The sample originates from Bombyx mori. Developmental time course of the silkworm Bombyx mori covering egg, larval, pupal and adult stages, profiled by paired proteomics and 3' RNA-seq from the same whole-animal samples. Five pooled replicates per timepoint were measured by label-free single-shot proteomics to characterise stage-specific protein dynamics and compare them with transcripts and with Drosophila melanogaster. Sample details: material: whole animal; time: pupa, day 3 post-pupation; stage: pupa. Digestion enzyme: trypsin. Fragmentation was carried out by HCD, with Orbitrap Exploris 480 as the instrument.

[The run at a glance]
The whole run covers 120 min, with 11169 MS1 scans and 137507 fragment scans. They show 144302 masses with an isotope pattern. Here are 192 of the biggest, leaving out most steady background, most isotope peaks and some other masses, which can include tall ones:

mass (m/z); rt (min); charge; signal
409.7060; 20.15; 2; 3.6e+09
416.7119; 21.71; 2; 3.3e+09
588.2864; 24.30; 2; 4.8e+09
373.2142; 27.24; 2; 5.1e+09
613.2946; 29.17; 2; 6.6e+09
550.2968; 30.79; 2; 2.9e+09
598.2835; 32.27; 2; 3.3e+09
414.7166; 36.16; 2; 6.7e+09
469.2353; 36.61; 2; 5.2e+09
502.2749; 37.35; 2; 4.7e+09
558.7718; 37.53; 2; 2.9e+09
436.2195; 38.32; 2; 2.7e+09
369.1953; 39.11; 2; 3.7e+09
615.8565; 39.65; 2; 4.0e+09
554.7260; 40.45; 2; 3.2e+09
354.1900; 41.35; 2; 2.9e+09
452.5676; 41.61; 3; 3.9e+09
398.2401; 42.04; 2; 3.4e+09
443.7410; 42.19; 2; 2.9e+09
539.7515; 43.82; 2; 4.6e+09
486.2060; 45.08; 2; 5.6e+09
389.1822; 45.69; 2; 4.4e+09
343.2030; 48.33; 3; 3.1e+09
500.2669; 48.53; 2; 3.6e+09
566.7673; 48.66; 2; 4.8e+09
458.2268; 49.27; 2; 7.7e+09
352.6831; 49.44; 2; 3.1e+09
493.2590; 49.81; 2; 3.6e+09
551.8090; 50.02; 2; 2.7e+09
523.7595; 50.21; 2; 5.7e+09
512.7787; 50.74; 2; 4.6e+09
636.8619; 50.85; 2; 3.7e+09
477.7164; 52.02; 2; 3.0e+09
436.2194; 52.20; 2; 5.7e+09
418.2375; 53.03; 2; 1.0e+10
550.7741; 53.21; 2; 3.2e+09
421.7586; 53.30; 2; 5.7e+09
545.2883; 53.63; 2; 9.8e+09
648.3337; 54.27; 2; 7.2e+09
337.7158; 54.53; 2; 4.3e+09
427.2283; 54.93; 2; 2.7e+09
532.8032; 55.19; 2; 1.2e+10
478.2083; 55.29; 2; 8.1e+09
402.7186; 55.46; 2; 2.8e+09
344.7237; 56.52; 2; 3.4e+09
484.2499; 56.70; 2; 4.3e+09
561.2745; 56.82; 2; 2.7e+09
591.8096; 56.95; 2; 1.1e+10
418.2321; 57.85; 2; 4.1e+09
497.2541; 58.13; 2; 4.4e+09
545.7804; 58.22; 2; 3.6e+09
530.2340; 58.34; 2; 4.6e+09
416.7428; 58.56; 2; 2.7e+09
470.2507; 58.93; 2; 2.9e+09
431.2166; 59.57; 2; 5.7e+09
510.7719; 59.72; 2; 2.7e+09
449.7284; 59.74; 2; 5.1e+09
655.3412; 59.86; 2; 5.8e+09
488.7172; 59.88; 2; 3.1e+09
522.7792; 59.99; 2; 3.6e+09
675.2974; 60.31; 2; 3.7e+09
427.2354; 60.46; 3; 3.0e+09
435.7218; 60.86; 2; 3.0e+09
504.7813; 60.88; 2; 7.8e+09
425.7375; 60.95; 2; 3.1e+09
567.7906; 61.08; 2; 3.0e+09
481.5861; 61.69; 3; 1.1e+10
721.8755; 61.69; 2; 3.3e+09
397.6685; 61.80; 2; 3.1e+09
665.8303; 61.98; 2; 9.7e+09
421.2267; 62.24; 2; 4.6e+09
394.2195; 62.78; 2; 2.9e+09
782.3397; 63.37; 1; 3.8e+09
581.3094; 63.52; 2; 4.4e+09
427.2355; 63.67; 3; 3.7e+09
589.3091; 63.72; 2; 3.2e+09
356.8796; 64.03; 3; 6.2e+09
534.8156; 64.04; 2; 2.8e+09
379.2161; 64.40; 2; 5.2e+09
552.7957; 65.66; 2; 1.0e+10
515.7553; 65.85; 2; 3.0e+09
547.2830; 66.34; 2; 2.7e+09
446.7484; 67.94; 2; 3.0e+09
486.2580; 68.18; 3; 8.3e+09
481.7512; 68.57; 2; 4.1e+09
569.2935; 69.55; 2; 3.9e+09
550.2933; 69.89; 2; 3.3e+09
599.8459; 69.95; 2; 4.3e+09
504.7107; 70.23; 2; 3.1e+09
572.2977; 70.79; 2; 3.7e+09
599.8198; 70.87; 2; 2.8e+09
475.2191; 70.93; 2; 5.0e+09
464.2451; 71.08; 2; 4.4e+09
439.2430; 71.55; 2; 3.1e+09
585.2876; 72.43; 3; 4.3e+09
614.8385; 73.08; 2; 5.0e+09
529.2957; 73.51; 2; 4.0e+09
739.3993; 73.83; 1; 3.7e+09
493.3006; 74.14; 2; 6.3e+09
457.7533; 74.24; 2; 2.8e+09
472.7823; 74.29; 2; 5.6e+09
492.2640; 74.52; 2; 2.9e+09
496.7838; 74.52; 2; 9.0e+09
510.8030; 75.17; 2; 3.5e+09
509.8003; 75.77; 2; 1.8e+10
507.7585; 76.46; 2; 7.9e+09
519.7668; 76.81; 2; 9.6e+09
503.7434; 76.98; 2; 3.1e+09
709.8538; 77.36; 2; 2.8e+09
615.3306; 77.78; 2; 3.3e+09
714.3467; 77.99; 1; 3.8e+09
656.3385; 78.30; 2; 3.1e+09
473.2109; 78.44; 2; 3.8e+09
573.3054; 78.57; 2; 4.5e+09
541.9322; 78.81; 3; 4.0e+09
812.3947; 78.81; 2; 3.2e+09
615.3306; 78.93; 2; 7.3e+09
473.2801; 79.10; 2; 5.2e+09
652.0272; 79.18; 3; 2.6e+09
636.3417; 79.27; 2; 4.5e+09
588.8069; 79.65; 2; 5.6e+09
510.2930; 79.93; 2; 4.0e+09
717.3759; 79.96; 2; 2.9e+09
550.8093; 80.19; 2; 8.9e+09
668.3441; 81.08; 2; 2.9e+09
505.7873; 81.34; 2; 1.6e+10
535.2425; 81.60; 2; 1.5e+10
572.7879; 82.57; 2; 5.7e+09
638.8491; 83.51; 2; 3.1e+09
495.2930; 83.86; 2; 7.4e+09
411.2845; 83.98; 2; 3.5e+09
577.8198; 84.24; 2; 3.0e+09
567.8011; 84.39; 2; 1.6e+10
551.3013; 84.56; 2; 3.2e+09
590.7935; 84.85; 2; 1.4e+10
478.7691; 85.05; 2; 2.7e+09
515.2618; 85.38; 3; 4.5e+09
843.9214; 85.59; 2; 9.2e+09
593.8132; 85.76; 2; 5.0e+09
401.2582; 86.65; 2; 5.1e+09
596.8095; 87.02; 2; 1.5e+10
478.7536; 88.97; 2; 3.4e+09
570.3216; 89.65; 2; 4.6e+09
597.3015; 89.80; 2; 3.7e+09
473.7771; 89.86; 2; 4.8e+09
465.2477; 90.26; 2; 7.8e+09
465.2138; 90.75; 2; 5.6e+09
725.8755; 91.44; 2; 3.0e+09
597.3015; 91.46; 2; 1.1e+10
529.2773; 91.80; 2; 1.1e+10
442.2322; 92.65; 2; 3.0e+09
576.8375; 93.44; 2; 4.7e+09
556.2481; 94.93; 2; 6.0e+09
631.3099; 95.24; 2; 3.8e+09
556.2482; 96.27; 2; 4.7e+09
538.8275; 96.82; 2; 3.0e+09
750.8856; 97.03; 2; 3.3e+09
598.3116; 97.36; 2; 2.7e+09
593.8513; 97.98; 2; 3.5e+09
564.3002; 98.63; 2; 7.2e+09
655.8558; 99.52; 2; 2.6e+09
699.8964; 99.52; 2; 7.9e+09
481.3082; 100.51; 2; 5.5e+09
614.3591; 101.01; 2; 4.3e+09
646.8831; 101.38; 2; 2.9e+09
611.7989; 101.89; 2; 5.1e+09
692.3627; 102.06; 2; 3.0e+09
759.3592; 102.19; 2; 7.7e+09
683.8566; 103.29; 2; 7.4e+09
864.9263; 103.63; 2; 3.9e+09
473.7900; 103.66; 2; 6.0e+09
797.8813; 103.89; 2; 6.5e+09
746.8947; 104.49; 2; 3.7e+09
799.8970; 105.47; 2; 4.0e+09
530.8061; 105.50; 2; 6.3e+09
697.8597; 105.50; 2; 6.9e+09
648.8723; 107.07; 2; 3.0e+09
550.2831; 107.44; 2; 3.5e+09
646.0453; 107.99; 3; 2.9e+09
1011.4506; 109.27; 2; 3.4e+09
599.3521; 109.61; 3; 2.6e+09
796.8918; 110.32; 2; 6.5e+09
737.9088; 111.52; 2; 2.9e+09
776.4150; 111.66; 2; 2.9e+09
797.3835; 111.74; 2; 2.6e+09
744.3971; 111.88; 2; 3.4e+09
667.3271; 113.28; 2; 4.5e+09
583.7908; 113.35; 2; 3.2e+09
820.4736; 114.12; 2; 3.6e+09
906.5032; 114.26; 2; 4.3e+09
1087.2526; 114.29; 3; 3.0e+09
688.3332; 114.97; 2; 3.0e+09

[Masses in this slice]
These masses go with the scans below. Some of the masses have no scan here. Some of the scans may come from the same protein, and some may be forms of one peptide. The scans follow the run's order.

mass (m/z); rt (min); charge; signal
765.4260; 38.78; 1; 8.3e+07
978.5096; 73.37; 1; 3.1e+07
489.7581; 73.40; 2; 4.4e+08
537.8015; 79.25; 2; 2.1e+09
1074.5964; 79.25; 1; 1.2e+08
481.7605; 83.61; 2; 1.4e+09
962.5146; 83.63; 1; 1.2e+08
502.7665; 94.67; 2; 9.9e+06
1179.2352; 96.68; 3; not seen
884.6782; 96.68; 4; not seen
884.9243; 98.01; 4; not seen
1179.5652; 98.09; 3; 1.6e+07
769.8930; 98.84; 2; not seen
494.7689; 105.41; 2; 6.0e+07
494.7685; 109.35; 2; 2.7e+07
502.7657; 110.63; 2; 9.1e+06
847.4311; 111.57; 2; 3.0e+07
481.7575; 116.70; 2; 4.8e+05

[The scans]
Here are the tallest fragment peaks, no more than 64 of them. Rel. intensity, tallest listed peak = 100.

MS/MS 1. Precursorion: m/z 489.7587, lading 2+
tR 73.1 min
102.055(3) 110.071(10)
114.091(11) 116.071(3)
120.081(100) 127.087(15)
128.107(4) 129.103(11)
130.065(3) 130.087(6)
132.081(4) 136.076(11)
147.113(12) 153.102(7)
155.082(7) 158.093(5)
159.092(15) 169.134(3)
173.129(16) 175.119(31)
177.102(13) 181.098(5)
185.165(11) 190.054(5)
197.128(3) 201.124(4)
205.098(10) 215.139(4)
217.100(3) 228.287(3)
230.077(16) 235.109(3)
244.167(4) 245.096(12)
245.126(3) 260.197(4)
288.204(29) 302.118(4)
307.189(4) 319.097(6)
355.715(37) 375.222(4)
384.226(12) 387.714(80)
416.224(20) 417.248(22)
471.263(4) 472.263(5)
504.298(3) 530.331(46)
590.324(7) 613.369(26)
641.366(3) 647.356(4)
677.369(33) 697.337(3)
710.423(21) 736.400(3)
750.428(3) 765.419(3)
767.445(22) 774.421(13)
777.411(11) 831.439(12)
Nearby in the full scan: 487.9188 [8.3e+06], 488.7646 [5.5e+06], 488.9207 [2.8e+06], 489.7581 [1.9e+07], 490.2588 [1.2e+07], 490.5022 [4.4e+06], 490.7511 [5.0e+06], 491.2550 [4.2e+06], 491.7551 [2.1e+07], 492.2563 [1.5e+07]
Peptide call: FGPM[Oxidation]IEIR
Confidence: 0.99
Source protein: Uncharacterized protein (A0A8R1WG29)
Fragment assignments: 102.055 [immonium E], 120.081 [immonium F], 127.087 [int GP-CO], 155.082 [int GP], 158.093 [y1-NH3], 175.119 [y1], 177.102 [a2], 205.098 [b2], 217.100 [int PM[Oxidation]-CO], 245.096 [int PM[Oxidation]], 288.204 [y2], 302.118 [int GPM[Oxidation]], 355.715 [y6-CH4SO^2], 384.226 [y7-CH4SO^2], 387.714 [y6^2], 416.224 [y7^2], 417.248 [y3], 530.331 [y4], 613.369 [y5-CH4SO], 677.369 [y5], 710.423 [y6-CH4SO], 767.445 [y7-CH4SO], 774.421 [y6], 831.439 [y7]

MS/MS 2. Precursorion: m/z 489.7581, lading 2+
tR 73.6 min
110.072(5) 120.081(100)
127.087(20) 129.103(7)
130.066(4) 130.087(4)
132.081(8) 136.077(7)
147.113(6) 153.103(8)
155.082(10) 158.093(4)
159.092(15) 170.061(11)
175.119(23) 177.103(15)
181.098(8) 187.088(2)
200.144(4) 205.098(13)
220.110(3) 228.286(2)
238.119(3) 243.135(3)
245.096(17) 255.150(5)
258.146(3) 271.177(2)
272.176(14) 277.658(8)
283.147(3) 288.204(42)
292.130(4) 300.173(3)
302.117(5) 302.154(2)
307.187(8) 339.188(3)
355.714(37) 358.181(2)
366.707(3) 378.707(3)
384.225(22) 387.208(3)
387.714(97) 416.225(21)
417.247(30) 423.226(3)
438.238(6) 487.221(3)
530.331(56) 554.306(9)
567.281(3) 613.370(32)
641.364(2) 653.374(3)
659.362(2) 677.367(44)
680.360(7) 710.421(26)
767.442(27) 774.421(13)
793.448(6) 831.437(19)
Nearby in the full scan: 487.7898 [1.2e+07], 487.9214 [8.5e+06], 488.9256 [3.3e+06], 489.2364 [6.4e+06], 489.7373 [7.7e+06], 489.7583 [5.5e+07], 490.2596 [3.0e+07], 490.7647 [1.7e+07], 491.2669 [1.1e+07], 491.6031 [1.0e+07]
The same precursor as scan 1. The peaks in common include that scan's y2, y3, y4, y5, y6, y6^2, y7 and y7^2.
Peptide call: FGPM[Oxidation]IEIR
Confidence: 0.99
Source protein: Uncharacterized protein (A0A8R1WG29)
Fragment assignments: 120.081 [immonium F], 127.087 [int GP-CO], 155.082 [int GP], 158.093 [y1-NH3], 175.119 [y1], 177.103 [a2], 187.088 [b2-H2O], 205.098 [b2], 243.135 [int IE], 245.096 [int PM[Oxidation]], 271.177 [y2-NH3], 288.204 [y2], 302.117 [int GPM[Oxidation]], 302.154 [b3], 307.187 [y5-CH4SO^2], 339.188 [y5^2], 355.714 [y6-CH4SO^2], 358.181 [int PM[Oxidation]I], 378.707 [y6-H2O^2], 384.225 [y7-CH4SO^2], 387.714 [y6^2], 416.225 [y7^2], 417.247 [y3], 487.221 [int PM[Oxidation]IE], 530.331 [y4], 613.370 [y5-CH4SO], 659.362 [y5-H2O], 677.367 [y5], 710.421 [y6-CH4SO], 767.442 [y7-CH4SO], 774.421 [y6], 831.437 [y7]

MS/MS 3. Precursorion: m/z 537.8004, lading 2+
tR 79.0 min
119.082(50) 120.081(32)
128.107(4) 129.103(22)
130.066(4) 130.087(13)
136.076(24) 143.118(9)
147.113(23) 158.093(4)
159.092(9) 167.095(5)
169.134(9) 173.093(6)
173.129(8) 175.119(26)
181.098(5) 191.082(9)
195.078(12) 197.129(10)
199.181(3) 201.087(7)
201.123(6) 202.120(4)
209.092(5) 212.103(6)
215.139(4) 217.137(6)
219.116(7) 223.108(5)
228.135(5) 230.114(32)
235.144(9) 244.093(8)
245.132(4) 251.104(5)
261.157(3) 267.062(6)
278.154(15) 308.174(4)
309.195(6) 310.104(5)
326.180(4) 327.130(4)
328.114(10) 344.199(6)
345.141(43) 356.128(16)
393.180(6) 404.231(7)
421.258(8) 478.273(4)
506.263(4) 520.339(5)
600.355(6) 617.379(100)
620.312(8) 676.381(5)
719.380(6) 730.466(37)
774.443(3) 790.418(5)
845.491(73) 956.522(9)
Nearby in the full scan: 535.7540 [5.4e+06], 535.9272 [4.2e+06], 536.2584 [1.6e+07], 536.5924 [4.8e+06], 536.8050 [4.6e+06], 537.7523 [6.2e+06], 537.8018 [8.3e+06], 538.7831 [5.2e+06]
Peptide call: TQDLPVFVR
Confidence: 0.99
Source protein: Uncharacterized protein (A0A8R1WG29)
Fragment assignments: 120.081 [immonium F], 158.093 [y1-NH3], 169.134 [int PV-CO], 175.119 [y1], 197.129 [int PV], 202.120 [a2], 212.103 [b2-H2O], 230.114 [b2], 244.093 [int QD], 309.195 [y5^2], 327.130 [b3-H2O], 328.114 [b3-NH3], 344.199 [int PVF], 345.141 [b3], 404.231 [y3-NH3], 421.258 [y3], 478.273 [y8-H2O^2], 600.355 [y5-NH3], 617.379 [y5], 730.466 [y6], 845.491 [y7], 956.522 [y8-NH3]

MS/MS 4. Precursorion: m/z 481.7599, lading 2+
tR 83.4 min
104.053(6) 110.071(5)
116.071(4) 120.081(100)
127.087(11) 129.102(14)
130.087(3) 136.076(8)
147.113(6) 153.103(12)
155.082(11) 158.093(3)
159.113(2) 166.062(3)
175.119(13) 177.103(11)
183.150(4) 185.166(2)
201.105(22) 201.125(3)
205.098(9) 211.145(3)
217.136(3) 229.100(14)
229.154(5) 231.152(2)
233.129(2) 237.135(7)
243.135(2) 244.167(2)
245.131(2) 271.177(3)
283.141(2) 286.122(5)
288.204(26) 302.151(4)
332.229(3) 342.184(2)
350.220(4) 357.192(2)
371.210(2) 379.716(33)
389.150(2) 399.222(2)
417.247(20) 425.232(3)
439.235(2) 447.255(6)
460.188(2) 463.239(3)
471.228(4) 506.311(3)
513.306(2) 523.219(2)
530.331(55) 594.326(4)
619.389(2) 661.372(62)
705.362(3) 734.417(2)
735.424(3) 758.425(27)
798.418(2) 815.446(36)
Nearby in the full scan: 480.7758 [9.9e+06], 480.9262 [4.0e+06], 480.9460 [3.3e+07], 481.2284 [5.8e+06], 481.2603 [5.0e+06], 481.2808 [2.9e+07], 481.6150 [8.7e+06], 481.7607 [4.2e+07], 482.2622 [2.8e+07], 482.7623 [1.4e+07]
Relative to scan 2, this peptide measures about 16.00 Da lighter. The peaks in common include that scan's b2, b3, y1, y2, y3 and y4. Shifted by that mass, divided by the ion's charge: that scan's y5 to 661.372, y6 to 758.425, y6^2 to 379.716, y7 to 815.446.
Peptide call: FGPMIEIR
Confidence: 0.99
Source protein: Uncharacterized protein (A0A8R1WG29)
Fragment assignments: 104.053 [immonium M], 120.081 [immonium F], 127.087 [int GP-CO], 155.082 [int GP], 158.093 [y1-NH3], 175.119 [y1], 177.103 [a2], 201.105 [int PM-CO], 205.098 [b2], 217.136 [int MI-CO], 229.100 [int PM], 243.135 [int IE], 245.131 [int MI], 271.177 [y2-NH3], 286.122 [int GPM], 288.204 [y2], 302.151 [b3], 342.184 [int PMI], 379.716 [y6^2], 399.222 [y7-H2O^2], 417.247 [y3], 471.228 [int PMIE], 513.306 [y4-NH3], 530.331 [y4], 661.372 [y5], 758.425 [y6], 798.418 [y7-NH3], 815.446 [y7]

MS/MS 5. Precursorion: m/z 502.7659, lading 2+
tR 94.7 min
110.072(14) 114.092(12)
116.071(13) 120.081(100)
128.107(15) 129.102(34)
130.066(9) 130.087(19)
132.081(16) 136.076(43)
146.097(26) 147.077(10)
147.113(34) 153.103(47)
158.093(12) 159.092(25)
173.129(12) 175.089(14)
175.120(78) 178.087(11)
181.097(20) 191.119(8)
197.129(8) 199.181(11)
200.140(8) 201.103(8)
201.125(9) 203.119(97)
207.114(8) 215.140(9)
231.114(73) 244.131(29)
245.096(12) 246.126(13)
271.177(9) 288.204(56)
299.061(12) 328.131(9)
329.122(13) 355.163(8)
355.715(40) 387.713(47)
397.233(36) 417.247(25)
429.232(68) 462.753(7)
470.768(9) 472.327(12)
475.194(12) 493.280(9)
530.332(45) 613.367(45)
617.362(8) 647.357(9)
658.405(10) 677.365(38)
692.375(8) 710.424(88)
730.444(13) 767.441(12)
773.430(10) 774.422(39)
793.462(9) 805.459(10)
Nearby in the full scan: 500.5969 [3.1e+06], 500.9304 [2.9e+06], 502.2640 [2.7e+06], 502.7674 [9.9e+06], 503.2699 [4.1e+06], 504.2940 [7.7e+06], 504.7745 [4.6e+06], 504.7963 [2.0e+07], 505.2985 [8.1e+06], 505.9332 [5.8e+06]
Relative to scan 1, the neutral mass is about 26.01 Da heavier. Shared peaks include scan 1's y1, y2, y3, y4, y5, y6 and y6^2. Moved by the same mass: that scan's b2 to 231.114.
Peptide call: [Delta:H(2)C(2)]-FGPM[Oxidation]IEIR
Confidence: 0.75
Source protein: Uncharacterized protein (A0A8R1WG29), if the peptide is right
Fragment assignments: 120.081 [immonium F], 146.097 [a1], 158.093 [y1-NH3], 175.120 [y1], 203.119 [a2], 231.114 [b2], 245.096 [int PM[Oxidation]], 271.177 [y2-NH3], 288.204 [y2], 355.715 [y6-CH4SO^2], 387.713 [y6^2], 417.247 [y3], 470.768 [precursor-CH4SO^2], 530.332 [y4], 613.367 [y5-CH4SO], 677.365 [y5], 710.424 [y6-CH4SO], 767.441 [y7-CH4SO], 774.422 [y6]

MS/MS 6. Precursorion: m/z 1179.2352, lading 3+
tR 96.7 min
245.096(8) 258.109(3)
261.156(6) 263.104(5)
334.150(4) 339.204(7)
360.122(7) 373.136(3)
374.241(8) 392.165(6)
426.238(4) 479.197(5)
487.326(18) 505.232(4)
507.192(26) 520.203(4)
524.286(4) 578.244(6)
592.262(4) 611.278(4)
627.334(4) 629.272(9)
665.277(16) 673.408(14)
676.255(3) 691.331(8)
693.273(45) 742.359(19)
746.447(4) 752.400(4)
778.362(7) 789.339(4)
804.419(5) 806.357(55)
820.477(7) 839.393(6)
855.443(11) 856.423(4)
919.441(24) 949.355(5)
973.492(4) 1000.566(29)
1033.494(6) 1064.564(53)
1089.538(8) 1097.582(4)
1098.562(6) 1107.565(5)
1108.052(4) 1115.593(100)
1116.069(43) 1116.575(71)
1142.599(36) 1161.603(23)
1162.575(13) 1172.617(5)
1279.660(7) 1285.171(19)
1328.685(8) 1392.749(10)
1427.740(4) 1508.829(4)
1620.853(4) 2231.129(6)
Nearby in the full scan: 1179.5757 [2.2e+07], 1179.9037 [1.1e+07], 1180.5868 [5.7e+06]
Peptide call: FDAGESSWSPQIPVQNGDIDLHPGHVVESYVR
Confidence: 0.90
Source protein: Uncharacterized protein (A0A8R1WG29)
Fragment assignments: 245.096 [b2-H2O], 258.109 [int AGE], 263.104 [b2], 339.204 [int PQI], 373.136 [int DAGE], 426.238 [y7^2], 520.203 [b5], 524.286 [y4], 611.278 [int PVQNGD], 676.255 [b7-H2O], 752.400 [y6], 1107.565 [y20-NH3^2], 1116.069 [y20^2], 1116.575 [y20^2 iso1], 1142.599 [y10], 1172.617 [y21^2], 1279.660 [y11], 1285.171 [y23^2], 1328.685 [y24^2], 1392.749 [y12], 1620.853 [y14], 2231.129 [y20]

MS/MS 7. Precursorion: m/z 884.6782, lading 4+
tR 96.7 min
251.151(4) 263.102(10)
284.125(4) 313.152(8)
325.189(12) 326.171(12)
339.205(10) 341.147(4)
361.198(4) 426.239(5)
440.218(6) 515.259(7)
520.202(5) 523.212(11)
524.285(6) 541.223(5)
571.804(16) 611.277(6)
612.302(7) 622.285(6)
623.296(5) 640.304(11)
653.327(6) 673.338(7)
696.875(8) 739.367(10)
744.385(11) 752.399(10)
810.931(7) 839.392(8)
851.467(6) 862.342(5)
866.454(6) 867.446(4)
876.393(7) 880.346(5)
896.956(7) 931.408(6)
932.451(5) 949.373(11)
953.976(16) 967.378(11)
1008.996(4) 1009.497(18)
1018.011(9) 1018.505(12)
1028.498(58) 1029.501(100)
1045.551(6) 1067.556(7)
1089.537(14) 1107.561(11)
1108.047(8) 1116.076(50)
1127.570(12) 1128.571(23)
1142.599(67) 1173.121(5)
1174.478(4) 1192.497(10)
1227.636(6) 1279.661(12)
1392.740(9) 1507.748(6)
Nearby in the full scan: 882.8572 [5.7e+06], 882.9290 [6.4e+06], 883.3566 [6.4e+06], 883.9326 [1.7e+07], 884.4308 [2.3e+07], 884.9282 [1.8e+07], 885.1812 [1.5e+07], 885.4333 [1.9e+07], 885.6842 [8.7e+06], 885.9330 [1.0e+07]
Same neutral mass as scan 6, at another charge and at about the same time. Shared peaks include that scan's b5, y4, y6, y7^2, y10, y11, y12 and y20^2.
Peptide call: FDAGESSWSPQIPVQNGDIDLHPGHVVESYVR
Confidence: 0.99
Source protein: Uncharacterized protein (A0A8R1WG29)
Fragment assignments: 251.151 [int LH], 263.102 [b2], 313.152 [int SPQ], 325.189 [int PVQ], 339.205 [int PQI], 426.239 [y7^2], 520.202 [b5], 524.285 [y4], 571.804 [y10^2], 611.277 [int PVQNGD], 653.327 [y5], 696.875 [y12^2], 744.385 [y20^3], 752.399 [y6], 810.931 [y14^2], 851.467 [y7], 862.342 [b8-H2O], 880.346 [b8], 896.956 [y16^2], 949.373 [b9-H2O], 953.976 [y17^2], 967.378 [b9], 1008.996 [y18-H2O^2], 1009.497 [y18-NH3^2], 1018.011 [y18^2], 1018.505 [y18^2 iso1], 1045.551 [y9], 1067.556 [y19^2], 1107.561 [y20-NH3^2], 1116.076 [y20^2], 1142.599 [y10], 1174.478 [b11-H2O], 1192.497 [b11], 1227.636 [y22-H2O^2], 1279.661 [y11], 1392.740 [y12], 1507.748 [y13]
Probable co-eluting peptide: EAGGPEVVPPGWTEWR (2+, m/z 883.93): 361.198 [y2], 541.223 [b6], 739.367 [b8], 1028.498 [y8], 1127.570 [y9]

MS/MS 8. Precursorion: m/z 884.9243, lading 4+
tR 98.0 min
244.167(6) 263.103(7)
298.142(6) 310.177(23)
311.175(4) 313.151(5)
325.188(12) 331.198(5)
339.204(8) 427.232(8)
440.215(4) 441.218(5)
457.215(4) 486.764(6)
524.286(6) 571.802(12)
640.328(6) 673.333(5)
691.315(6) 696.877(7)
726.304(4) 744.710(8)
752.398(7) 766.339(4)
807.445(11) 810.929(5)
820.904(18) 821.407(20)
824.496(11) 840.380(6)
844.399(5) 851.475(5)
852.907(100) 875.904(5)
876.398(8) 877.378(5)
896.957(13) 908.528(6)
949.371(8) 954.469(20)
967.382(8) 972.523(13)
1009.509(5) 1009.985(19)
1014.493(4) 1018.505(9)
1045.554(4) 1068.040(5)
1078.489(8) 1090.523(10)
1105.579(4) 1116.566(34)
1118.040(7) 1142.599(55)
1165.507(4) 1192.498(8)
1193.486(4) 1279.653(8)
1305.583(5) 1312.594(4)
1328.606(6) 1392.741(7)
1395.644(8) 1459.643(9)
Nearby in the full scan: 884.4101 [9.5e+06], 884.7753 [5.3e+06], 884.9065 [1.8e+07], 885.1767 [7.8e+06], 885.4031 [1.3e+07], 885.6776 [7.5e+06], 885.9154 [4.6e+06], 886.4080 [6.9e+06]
Compared with scan 6, the neutral mass is about 0.98 Da heavier. Shared peaks include that scan's b2, y4, y6, y10, y11 and y12. Shifted by that mass, divided by the ion's charge: that scan's y20^2 to 1116.566.
Peptide call: FDAGESSWSPQIPVQN[Deamidated]GDIDLHPGHVVESYVR
Confidence: 0.99
Source protein: Uncharacterized protein (A0A8R1WG29)
Fragment assignments: 263.103 [b2], 313.151 [int SPQ], 325.188 [int PVQ], 339.204 [int PQI], 427.232 [y11^3], 440.215 [int PVQN[Deamidated]], 524.286 [y4], 571.802 [y10^2], 640.328 [y11^2], 696.877 [y12^2], 744.710 [y20^3], 752.398 [y6], 810.929 [y14^2], 851.475 [y7], 896.957 [y16^2], 949.371 [b9-H2O], 954.469 [y17^2], 967.382 [b9], 1009.509 [y18-H2O^2], 1009.985 [y18-NH3^2], 1018.505 [y18^2], 1045.554 [y9], 1068.040 [y19^2], 1116.566 [y20^2], 1142.599 [y10], 1192.498 [b11], 1279.653 [y11], 1305.583 [b12], 1392.741 [y12]

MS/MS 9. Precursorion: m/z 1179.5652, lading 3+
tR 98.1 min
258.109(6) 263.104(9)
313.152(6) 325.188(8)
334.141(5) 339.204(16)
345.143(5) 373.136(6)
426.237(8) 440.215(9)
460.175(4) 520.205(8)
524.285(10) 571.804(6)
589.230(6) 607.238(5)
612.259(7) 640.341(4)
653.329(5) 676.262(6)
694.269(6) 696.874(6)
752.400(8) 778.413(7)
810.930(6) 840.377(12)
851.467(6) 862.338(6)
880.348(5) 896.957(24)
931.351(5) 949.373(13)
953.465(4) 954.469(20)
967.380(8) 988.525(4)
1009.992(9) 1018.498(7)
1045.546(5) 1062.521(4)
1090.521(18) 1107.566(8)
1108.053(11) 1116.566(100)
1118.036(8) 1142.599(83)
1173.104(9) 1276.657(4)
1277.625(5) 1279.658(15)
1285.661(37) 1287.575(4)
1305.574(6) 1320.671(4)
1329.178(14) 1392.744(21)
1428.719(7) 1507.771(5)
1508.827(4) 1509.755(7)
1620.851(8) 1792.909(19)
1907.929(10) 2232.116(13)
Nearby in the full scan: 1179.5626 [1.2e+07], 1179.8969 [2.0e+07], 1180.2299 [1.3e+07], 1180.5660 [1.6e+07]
Same neutral mass as scan 8, in a different charge state and at about the same time. The peaks in common include scan 8's y11, y12, y12^2, y14^2, y16^2, y17^2, y18^2 and y20^2.
Peptide call: FDAGESSWSPQIPVQN[Deamidated]GDIDLHPGHVVESYVR
Confidence: 0.99
Source protein: Uncharacterized protein (A0A8R1WG29)
Fragment assignments: 258.109 [int AGE], 263.104 [b2], 313.152 [int SPQ], 325.188 [int PVQ], 334.141 [b3], 339.204 [int PQI], 345.143 [int AGES], 373.136 [int DAGE], 426.237 [y7^2], 440.215 [int PVQN[Deamidated]], 520.205 [b5], 524.285 [y4], 571.804 [y10^2], 589.230 [b6-H2O], 607.238 [b6], 653.329 [y5], 676.262 [b7-H2O], 694.269 [b7], 696.874 [y12^2], 752.400 [y6], 810.930 [y14^2], 851.467 [y7], 862.338 [b8-H2O], 880.348 [b8], 896.957 [y16^2], 949.373 [b9-H2O], 954.469 [y17^2], 967.380 [b9], 988.525 [y8], 1009.992 [y18-NH3^2], 1018.498 [y18^2], 1045.546 [y9], 1107.566 [y20-H2O^2], 1108.053 [y20-NH3^2], 1116.566 [y20^2], 1142.599 [y10], 1173.104 [y21^2], 1276.657 [y23-H2O^2], 1279.658 [y11], 1285.661 [y23^2], 1287.575 [b12-H2O], 1305.574 [b12], 1320.671 [y24-NH3^2], 1329.178 [y24^2], 1392.744 [y12], 1507.771 [y13], 1620.851 [y14], 1792.909 [y16], 1907.929 [y17], 2232.116 [y20]

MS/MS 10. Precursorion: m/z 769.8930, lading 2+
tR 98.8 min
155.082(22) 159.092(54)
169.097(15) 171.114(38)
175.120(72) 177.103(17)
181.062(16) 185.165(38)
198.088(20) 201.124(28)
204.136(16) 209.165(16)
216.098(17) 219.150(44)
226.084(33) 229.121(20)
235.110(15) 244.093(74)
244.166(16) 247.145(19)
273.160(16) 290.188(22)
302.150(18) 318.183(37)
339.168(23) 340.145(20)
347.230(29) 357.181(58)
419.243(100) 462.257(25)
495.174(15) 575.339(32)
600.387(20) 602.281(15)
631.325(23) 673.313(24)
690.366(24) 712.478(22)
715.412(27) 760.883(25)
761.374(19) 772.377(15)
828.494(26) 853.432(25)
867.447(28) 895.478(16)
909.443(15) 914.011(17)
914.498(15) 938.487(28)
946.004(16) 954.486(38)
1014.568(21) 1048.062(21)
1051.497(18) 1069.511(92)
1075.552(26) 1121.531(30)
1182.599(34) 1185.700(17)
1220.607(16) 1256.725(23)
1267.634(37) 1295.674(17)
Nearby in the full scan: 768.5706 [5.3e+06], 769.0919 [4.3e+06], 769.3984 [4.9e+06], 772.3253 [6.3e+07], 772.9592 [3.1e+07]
Peptide call: QDLIDTYDIDSLK
Confidence: 0.90
Source protein: Uncharacterized protein (A0A8R1WG29)
Fragment assignments: 216.098 [a2], 226.084 [b2-H2O], 244.093 [b2], 339.168 [b3-H2O], 340.145 [b3-NH3], 347.230 [y3], 357.181 [b3], 462.257 [y4], 495.174 [int DTYD], 575.339 [y5], 690.366 [y6], 760.883 [precursor-H2O^2], 761.374 [precursor-NH3^2], 853.432 [y7], 954.486 [y8], 1051.497 [y9-H2O], 1069.511 [y9], 1182.599 [y10], 1295.674 [y11]

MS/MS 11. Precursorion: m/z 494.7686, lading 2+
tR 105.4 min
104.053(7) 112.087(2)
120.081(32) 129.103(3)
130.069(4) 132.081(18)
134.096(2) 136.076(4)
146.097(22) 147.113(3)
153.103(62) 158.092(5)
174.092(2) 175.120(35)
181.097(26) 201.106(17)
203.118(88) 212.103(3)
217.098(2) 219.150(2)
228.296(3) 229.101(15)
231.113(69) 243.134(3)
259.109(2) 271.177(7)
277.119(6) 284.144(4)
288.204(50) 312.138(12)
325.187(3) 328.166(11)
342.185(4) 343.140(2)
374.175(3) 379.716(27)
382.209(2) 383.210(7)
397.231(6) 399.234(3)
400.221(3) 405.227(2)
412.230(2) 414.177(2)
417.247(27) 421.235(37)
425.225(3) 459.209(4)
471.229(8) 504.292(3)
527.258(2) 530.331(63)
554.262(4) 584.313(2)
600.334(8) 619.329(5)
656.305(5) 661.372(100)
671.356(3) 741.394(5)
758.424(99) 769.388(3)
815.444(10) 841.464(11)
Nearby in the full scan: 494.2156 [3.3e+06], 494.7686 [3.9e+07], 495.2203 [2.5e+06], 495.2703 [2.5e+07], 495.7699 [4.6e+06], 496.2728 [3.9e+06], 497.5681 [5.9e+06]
Against scan 4, the neutral mass is about 26.02 Da heavier. The peaks in common include scan 4's y1, y2, y3, y4, y5, y6, y6^2 and y7. Shifted by that mass: that scan's b2 to 231.113, b3 to 328.166.
Peptide call: [Delta:H(2)C(2)]-FGPMIEIR
Confidence: 0.85
Source protein: Uncharacterized protein (A0A8R1WG29)
Fragment assignments: 104.053 [immonium M], 112.087 [immonium R-NH3], 120.081 [immonium F], 146.097 [a1], 158.092 [y1-NH3], 174.092 [b1], 175.120 [y1], 201.106 [int PM-CO], 203.118 [a2], 229.101 [int PM], 231.113 [b2], 243.134 [int IE], 271.177 [y2-NH3], 288.204 [y2], 328.166 [b3], 342.185 [int PMI], 374.175 [int MIE], 379.716 [y6^2], 399.234 [y3-H2O], 400.221 [y3-NH3], 417.247 [y3], 459.209 [b4], 471.229 [int PMIE], 530.331 [y4], 584.313 [int PMIEI], 661.372 [y5], 741.394 [y6-NH3], 758.424 [y6], 815.444 [y7]

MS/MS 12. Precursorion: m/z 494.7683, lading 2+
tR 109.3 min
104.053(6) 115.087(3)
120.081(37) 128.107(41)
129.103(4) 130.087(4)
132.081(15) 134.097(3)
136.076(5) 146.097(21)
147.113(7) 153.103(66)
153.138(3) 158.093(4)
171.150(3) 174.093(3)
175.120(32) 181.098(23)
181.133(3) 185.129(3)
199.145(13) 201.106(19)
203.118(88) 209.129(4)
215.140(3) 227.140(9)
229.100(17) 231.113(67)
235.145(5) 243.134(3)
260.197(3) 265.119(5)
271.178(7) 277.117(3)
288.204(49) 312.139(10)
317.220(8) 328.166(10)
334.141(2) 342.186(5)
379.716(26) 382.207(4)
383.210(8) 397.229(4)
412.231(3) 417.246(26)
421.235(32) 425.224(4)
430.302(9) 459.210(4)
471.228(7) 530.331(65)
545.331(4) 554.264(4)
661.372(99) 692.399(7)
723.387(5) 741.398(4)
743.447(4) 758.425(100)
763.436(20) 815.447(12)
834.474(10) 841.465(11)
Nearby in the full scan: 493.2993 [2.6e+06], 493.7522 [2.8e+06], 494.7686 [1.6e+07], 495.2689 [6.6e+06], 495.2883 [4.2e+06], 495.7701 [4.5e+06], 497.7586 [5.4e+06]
The same precursor as scan 11, but 4 min later. The peaks in common include that scan's y1, y2, y3, y4, y5, y6, y6^2 and y7.
Peptide call: [Delta:H(2)C(2)]-FGPMIEIR
Confidence: 0.85
Source protein: Uncharacterized protein (A0A8R1WG29)
Fragment assignments: 104.053 [immonium M], 120.081 [immonium F], 146.097 [a1], 158.093 [y1-NH3], 174.093 [b1], 175.120 [y1], 201.106 [int PM-CO], 203.118 [a2], 215.140 [int IE-CO], 229.100 [int PM], 231.113 [b2], 243.134 [int IE], 271.178 [y2-NH3], 288.204 [y2], 328.166 [b3], 342.186 [int PMI], 379.716 [y6^2], 417.246 [y3], 459.210 [b4], 471.228 [int PMIE], 530.331 [y4], 661.372 [y5], 741.398 [y6-NH3], 758.425 [y6], 815.447 [y7]

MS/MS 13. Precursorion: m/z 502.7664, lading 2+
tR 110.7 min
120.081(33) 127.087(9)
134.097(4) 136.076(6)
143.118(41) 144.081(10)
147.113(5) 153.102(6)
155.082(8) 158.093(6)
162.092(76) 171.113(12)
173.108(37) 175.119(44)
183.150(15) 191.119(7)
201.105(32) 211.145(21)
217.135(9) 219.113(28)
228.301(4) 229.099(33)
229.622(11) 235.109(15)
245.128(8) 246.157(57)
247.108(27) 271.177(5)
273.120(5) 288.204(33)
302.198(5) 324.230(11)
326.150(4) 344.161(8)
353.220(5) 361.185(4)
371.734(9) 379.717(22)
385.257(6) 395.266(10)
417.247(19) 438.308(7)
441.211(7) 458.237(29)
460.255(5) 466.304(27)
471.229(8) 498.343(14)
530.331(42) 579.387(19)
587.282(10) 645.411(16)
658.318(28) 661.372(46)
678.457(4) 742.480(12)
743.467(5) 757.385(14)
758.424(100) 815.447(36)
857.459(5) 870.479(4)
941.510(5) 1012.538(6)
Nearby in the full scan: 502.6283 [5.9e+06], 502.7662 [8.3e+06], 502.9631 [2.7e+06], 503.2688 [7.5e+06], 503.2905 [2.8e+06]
Compared with scan 4, the neutral mass is about 42.01 Da heavier. Shared peaks include scan 4's y1, y2, y3, y4, y5, y6, y6^2 and y7. Moved by the same mass: that scan's b2 to 247.108, b3 to 344.161.
Peptide call: [Acetyl]-FGPMIEIR
Confidence: 0.85
Source protein: Uncharacterized protein (A0A8R1WG29)
Fragment assignments: 120.081 [immonium F], 127.087 [int GP-CO], 155.082 [int GP], 158.093 [y1-NH3], 162.092 [a1], 175.119 [y1], 219.113 [a2], 229.099 [b2-H2O], 247.108 [b2], 271.177 [y2-NH3], 288.204 [y2], 326.150 [b3-H2O], 344.161 [b3], 379.717 [y6^2], 417.247 [y3], 471.229 [int PMIE], 530.331 [y4], 661.372 [y5], 758.424 [y6], 815.447 [y7]

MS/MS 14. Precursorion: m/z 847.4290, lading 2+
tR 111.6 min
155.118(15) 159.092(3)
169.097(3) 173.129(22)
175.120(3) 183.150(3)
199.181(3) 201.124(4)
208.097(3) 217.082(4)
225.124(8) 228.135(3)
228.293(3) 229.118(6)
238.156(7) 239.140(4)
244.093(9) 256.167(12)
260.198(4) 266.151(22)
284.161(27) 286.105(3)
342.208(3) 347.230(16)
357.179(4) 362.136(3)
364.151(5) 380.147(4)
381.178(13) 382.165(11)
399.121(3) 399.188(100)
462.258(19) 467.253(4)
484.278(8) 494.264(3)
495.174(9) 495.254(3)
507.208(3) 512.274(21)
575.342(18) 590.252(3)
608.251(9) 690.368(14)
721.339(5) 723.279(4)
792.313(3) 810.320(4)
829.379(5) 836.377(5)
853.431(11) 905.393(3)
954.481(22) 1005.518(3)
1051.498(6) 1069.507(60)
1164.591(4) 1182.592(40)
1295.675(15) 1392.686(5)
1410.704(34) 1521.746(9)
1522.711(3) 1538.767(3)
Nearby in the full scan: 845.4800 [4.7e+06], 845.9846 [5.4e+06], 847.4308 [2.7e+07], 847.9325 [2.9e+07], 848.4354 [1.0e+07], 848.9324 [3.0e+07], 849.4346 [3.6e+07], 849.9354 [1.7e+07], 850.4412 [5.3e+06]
Relative to scan 10, the neutral mass is about 155.07 Da heavier. Recurring here: that scan's y4, y5, y6, y7, y8, y9, y10 and y11.
Peptide call: [Acetyl]-IQDLIDTYDIDSLK
Confidence: 0.70
Source protein: Uncharacterized protein (A0A8R1WG29), if the peptide is right
Fragment assignments: 173.129 [int SL-CO], 201.124 [int SL], 217.082 [int DT], 229.118 [int DL], 244.093 [int QD], 256.167 [a2], 260.198 [y2], 266.151 [b2-H2O], 284.161 [b2], 347.230 [y3], 357.179 [int QDL], 362.136 [int DTY-H2O], 380.147 [int DTY], 381.178 [b3-H2O], 382.165 [b3-NH3], 399.188 [b3], 462.258 [y4], 484.278 [a4], 494.264 [b4-H2O], 495.174 [int DTYD], 507.208 [int YDID], 512.274 [b4], 575.342 [y5], 690.368 [y6], 853.431 [y7], 954.481 [y8], 1051.498 [y9-H2O], 1069.507 [y9], 1164.591 [y10-H2O], 1182.592 [y10], 1295.675 [y11], 1392.686 [y12-H2O], 1410.704 [y12], 1521.746 [y13-NH3], 1538.767 [y13]

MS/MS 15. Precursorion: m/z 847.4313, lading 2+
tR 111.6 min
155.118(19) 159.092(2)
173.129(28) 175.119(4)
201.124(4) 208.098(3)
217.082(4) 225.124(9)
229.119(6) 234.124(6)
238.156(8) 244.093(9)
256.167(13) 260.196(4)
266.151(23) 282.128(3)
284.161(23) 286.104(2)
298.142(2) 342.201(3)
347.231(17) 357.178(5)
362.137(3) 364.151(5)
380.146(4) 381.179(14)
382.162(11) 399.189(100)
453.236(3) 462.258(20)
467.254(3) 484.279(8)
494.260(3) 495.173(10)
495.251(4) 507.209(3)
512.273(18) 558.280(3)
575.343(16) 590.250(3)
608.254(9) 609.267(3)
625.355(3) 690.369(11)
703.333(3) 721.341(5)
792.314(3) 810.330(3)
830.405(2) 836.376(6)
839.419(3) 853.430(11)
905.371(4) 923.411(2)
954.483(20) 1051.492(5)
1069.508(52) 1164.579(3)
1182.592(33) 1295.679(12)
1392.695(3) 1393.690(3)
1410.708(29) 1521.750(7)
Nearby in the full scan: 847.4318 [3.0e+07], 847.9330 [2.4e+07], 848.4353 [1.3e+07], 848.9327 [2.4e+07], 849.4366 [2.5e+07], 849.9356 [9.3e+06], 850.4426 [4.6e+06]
Compared with scan 10, the neutral mass is about 155.08 Da heavier. The peaks in common include scan 10's y4, y5, y6, y7, y8, y9, y10 and y11.
Peptide call: [Acetyl]-IQDLIDTYDIDSLK
Confidence: 0.60
Source protein: Uncharacterized protein (A0A8R1WG29), if the peptide is right
Fragment assignments: 173.129 [int SL-CO], 201.124 [int SL], 217.082 [int DT], 229.119 [int DL], 244.093 [int QD], 256.167 [a2], 260.196 [y2], 266.151 [b2-H2O], 284.161 [b2], 342.201 [int DLI], 347.231 [y3], 357.178 [int QDL], 362.137 [int DTY-H2O], 380.146 [int DTY], 381.179 [b3-H2O], 382.162 [b3-NH3], 399.189 [b3], 462.258 [y4], 484.279 [a4], 494.260 [b4-H2O], 495.173 [int DTYD], 495.251 [b4-NH3], 507.209 [int YDID], 512.273 [b4], 575.343 [y5], 625.355 [b5], 690.369 [y6], 853.430 [y7], 954.483 [y8], 1051.492 [y9-H2O], 1069.508 [y9], 1164.579 [y10-H2O], 1182.592 [y10], 1295.679 [y11], 1392.695 [y12-H2O], 1393.690 [y12-NH3], 1410.708 [y12], 1521.750 [y13-NH3]

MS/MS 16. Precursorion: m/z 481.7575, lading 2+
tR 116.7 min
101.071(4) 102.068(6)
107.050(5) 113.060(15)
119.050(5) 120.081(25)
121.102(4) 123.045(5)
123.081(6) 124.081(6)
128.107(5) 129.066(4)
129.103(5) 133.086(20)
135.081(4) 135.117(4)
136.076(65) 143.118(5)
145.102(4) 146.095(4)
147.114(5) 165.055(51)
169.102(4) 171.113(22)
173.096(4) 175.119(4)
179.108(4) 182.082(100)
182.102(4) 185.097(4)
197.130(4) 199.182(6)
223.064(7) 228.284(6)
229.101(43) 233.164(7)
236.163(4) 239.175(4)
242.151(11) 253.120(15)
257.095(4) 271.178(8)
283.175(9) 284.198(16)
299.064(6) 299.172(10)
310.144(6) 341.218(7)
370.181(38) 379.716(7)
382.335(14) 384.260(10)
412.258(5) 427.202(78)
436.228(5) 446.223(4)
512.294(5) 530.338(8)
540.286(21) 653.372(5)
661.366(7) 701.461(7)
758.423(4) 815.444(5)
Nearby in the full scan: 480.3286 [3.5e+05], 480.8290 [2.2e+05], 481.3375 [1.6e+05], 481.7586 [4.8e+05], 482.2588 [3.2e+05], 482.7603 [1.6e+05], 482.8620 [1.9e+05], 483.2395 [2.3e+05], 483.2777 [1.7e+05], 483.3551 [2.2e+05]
Same precursor as scan 4, but 33 min later. Recurring here: scan 4's y1, y5, y6, y6^2 and y7.
Peptide call: FGPMIEIR
Confidence: 0.90
Source protein: Uncharacterized protein (A0A8R1WG29)
Fragment assignments: 120.081 [immonium F], 175.119 [y1], 271.178 [y2-NH3], 379.716 [y6^2], 661.366 [y5], 758.423 [y6], 815.444 [y7]

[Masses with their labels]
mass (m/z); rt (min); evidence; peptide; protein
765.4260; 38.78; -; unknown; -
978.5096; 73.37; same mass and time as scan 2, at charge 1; FGPM[Oxidation]IEIR; Uncharacterized protein (A0A8R1WG29)
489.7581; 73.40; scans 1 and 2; FGPM[Oxidation]IEIR; Uncharacterized protein (A0A8R1WG29)
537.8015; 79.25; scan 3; TQDLPVFVR; Uncharacterized protein (A0A8R1WG29)
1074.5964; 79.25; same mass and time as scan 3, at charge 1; TQDLPVFVR; Uncharacterized protein (A0A8R1WG29)
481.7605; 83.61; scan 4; FGPMIEIR; Uncharacterized protein (A0A8R1WG29)
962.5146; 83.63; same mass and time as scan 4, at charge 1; FGPMIEIR; Uncharacterized protein (A0A8R1WG29)
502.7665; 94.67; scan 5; [Delta:H(2)C(2)]-FGPM[Oxidation]IEIR (uncertain); Uncharacterized protein (A0A8R1WG29), if the peptide is right
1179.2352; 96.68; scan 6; FDAGESSWSPQIPVQNGDIDLHPGHVVESYVR; Uncharacterized protein (A0A8R1WG29)
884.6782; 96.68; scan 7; FDAGESSWSPQIPVQNGDIDLHPGHVVESYVR; Uncharacterized protein (A0A8R1WG29)
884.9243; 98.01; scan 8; FDAGESSWSPQIPVQN[Deamidated]GDIDLHPGHVVESYVR; Uncharacterized protein (A0A8R1WG29)
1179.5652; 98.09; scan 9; FDAGESSWSPQIPVQN[Deamidated]GDIDLHPGHVVESYVR; Uncharacterized protein (A0A8R1WG29)
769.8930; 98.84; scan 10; QDLIDTYDIDSLK; Uncharacterized protein (A0A8R1WG29)
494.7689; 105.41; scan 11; [Delta:H(2)C(2)]-FGPMIEIR; Uncharacterized protein (A0A8R1WG29)
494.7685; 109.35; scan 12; [Delta:H(2)C(2)]-FGPMIEIR; Uncharacterized protein (A0A8R1WG29)
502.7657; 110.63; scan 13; [Acetyl]-FGPMIEIR; Uncharacterized protein (A0A8R1WG29)
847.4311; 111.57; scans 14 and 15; [Acetyl]-IQDLIDTYDIDSLK (uncertain); Uncharacterized protein (A0A8R1WG29), if the peptide is right
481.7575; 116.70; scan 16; FGPMIEIR; Uncharacterized protein (A0A8R1WG29)

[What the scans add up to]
- Scans 1, 2, 3, 4, 6, 7, 8, 9, 10, 11, 12, 13 and 16: 4 peptides of Uncharacterized protein (A0A8R1WG29). These scans cover residues 360-404, 409-416 and 421-429 of its 619 residues. Scans 5, 14 and 15 may belong here too.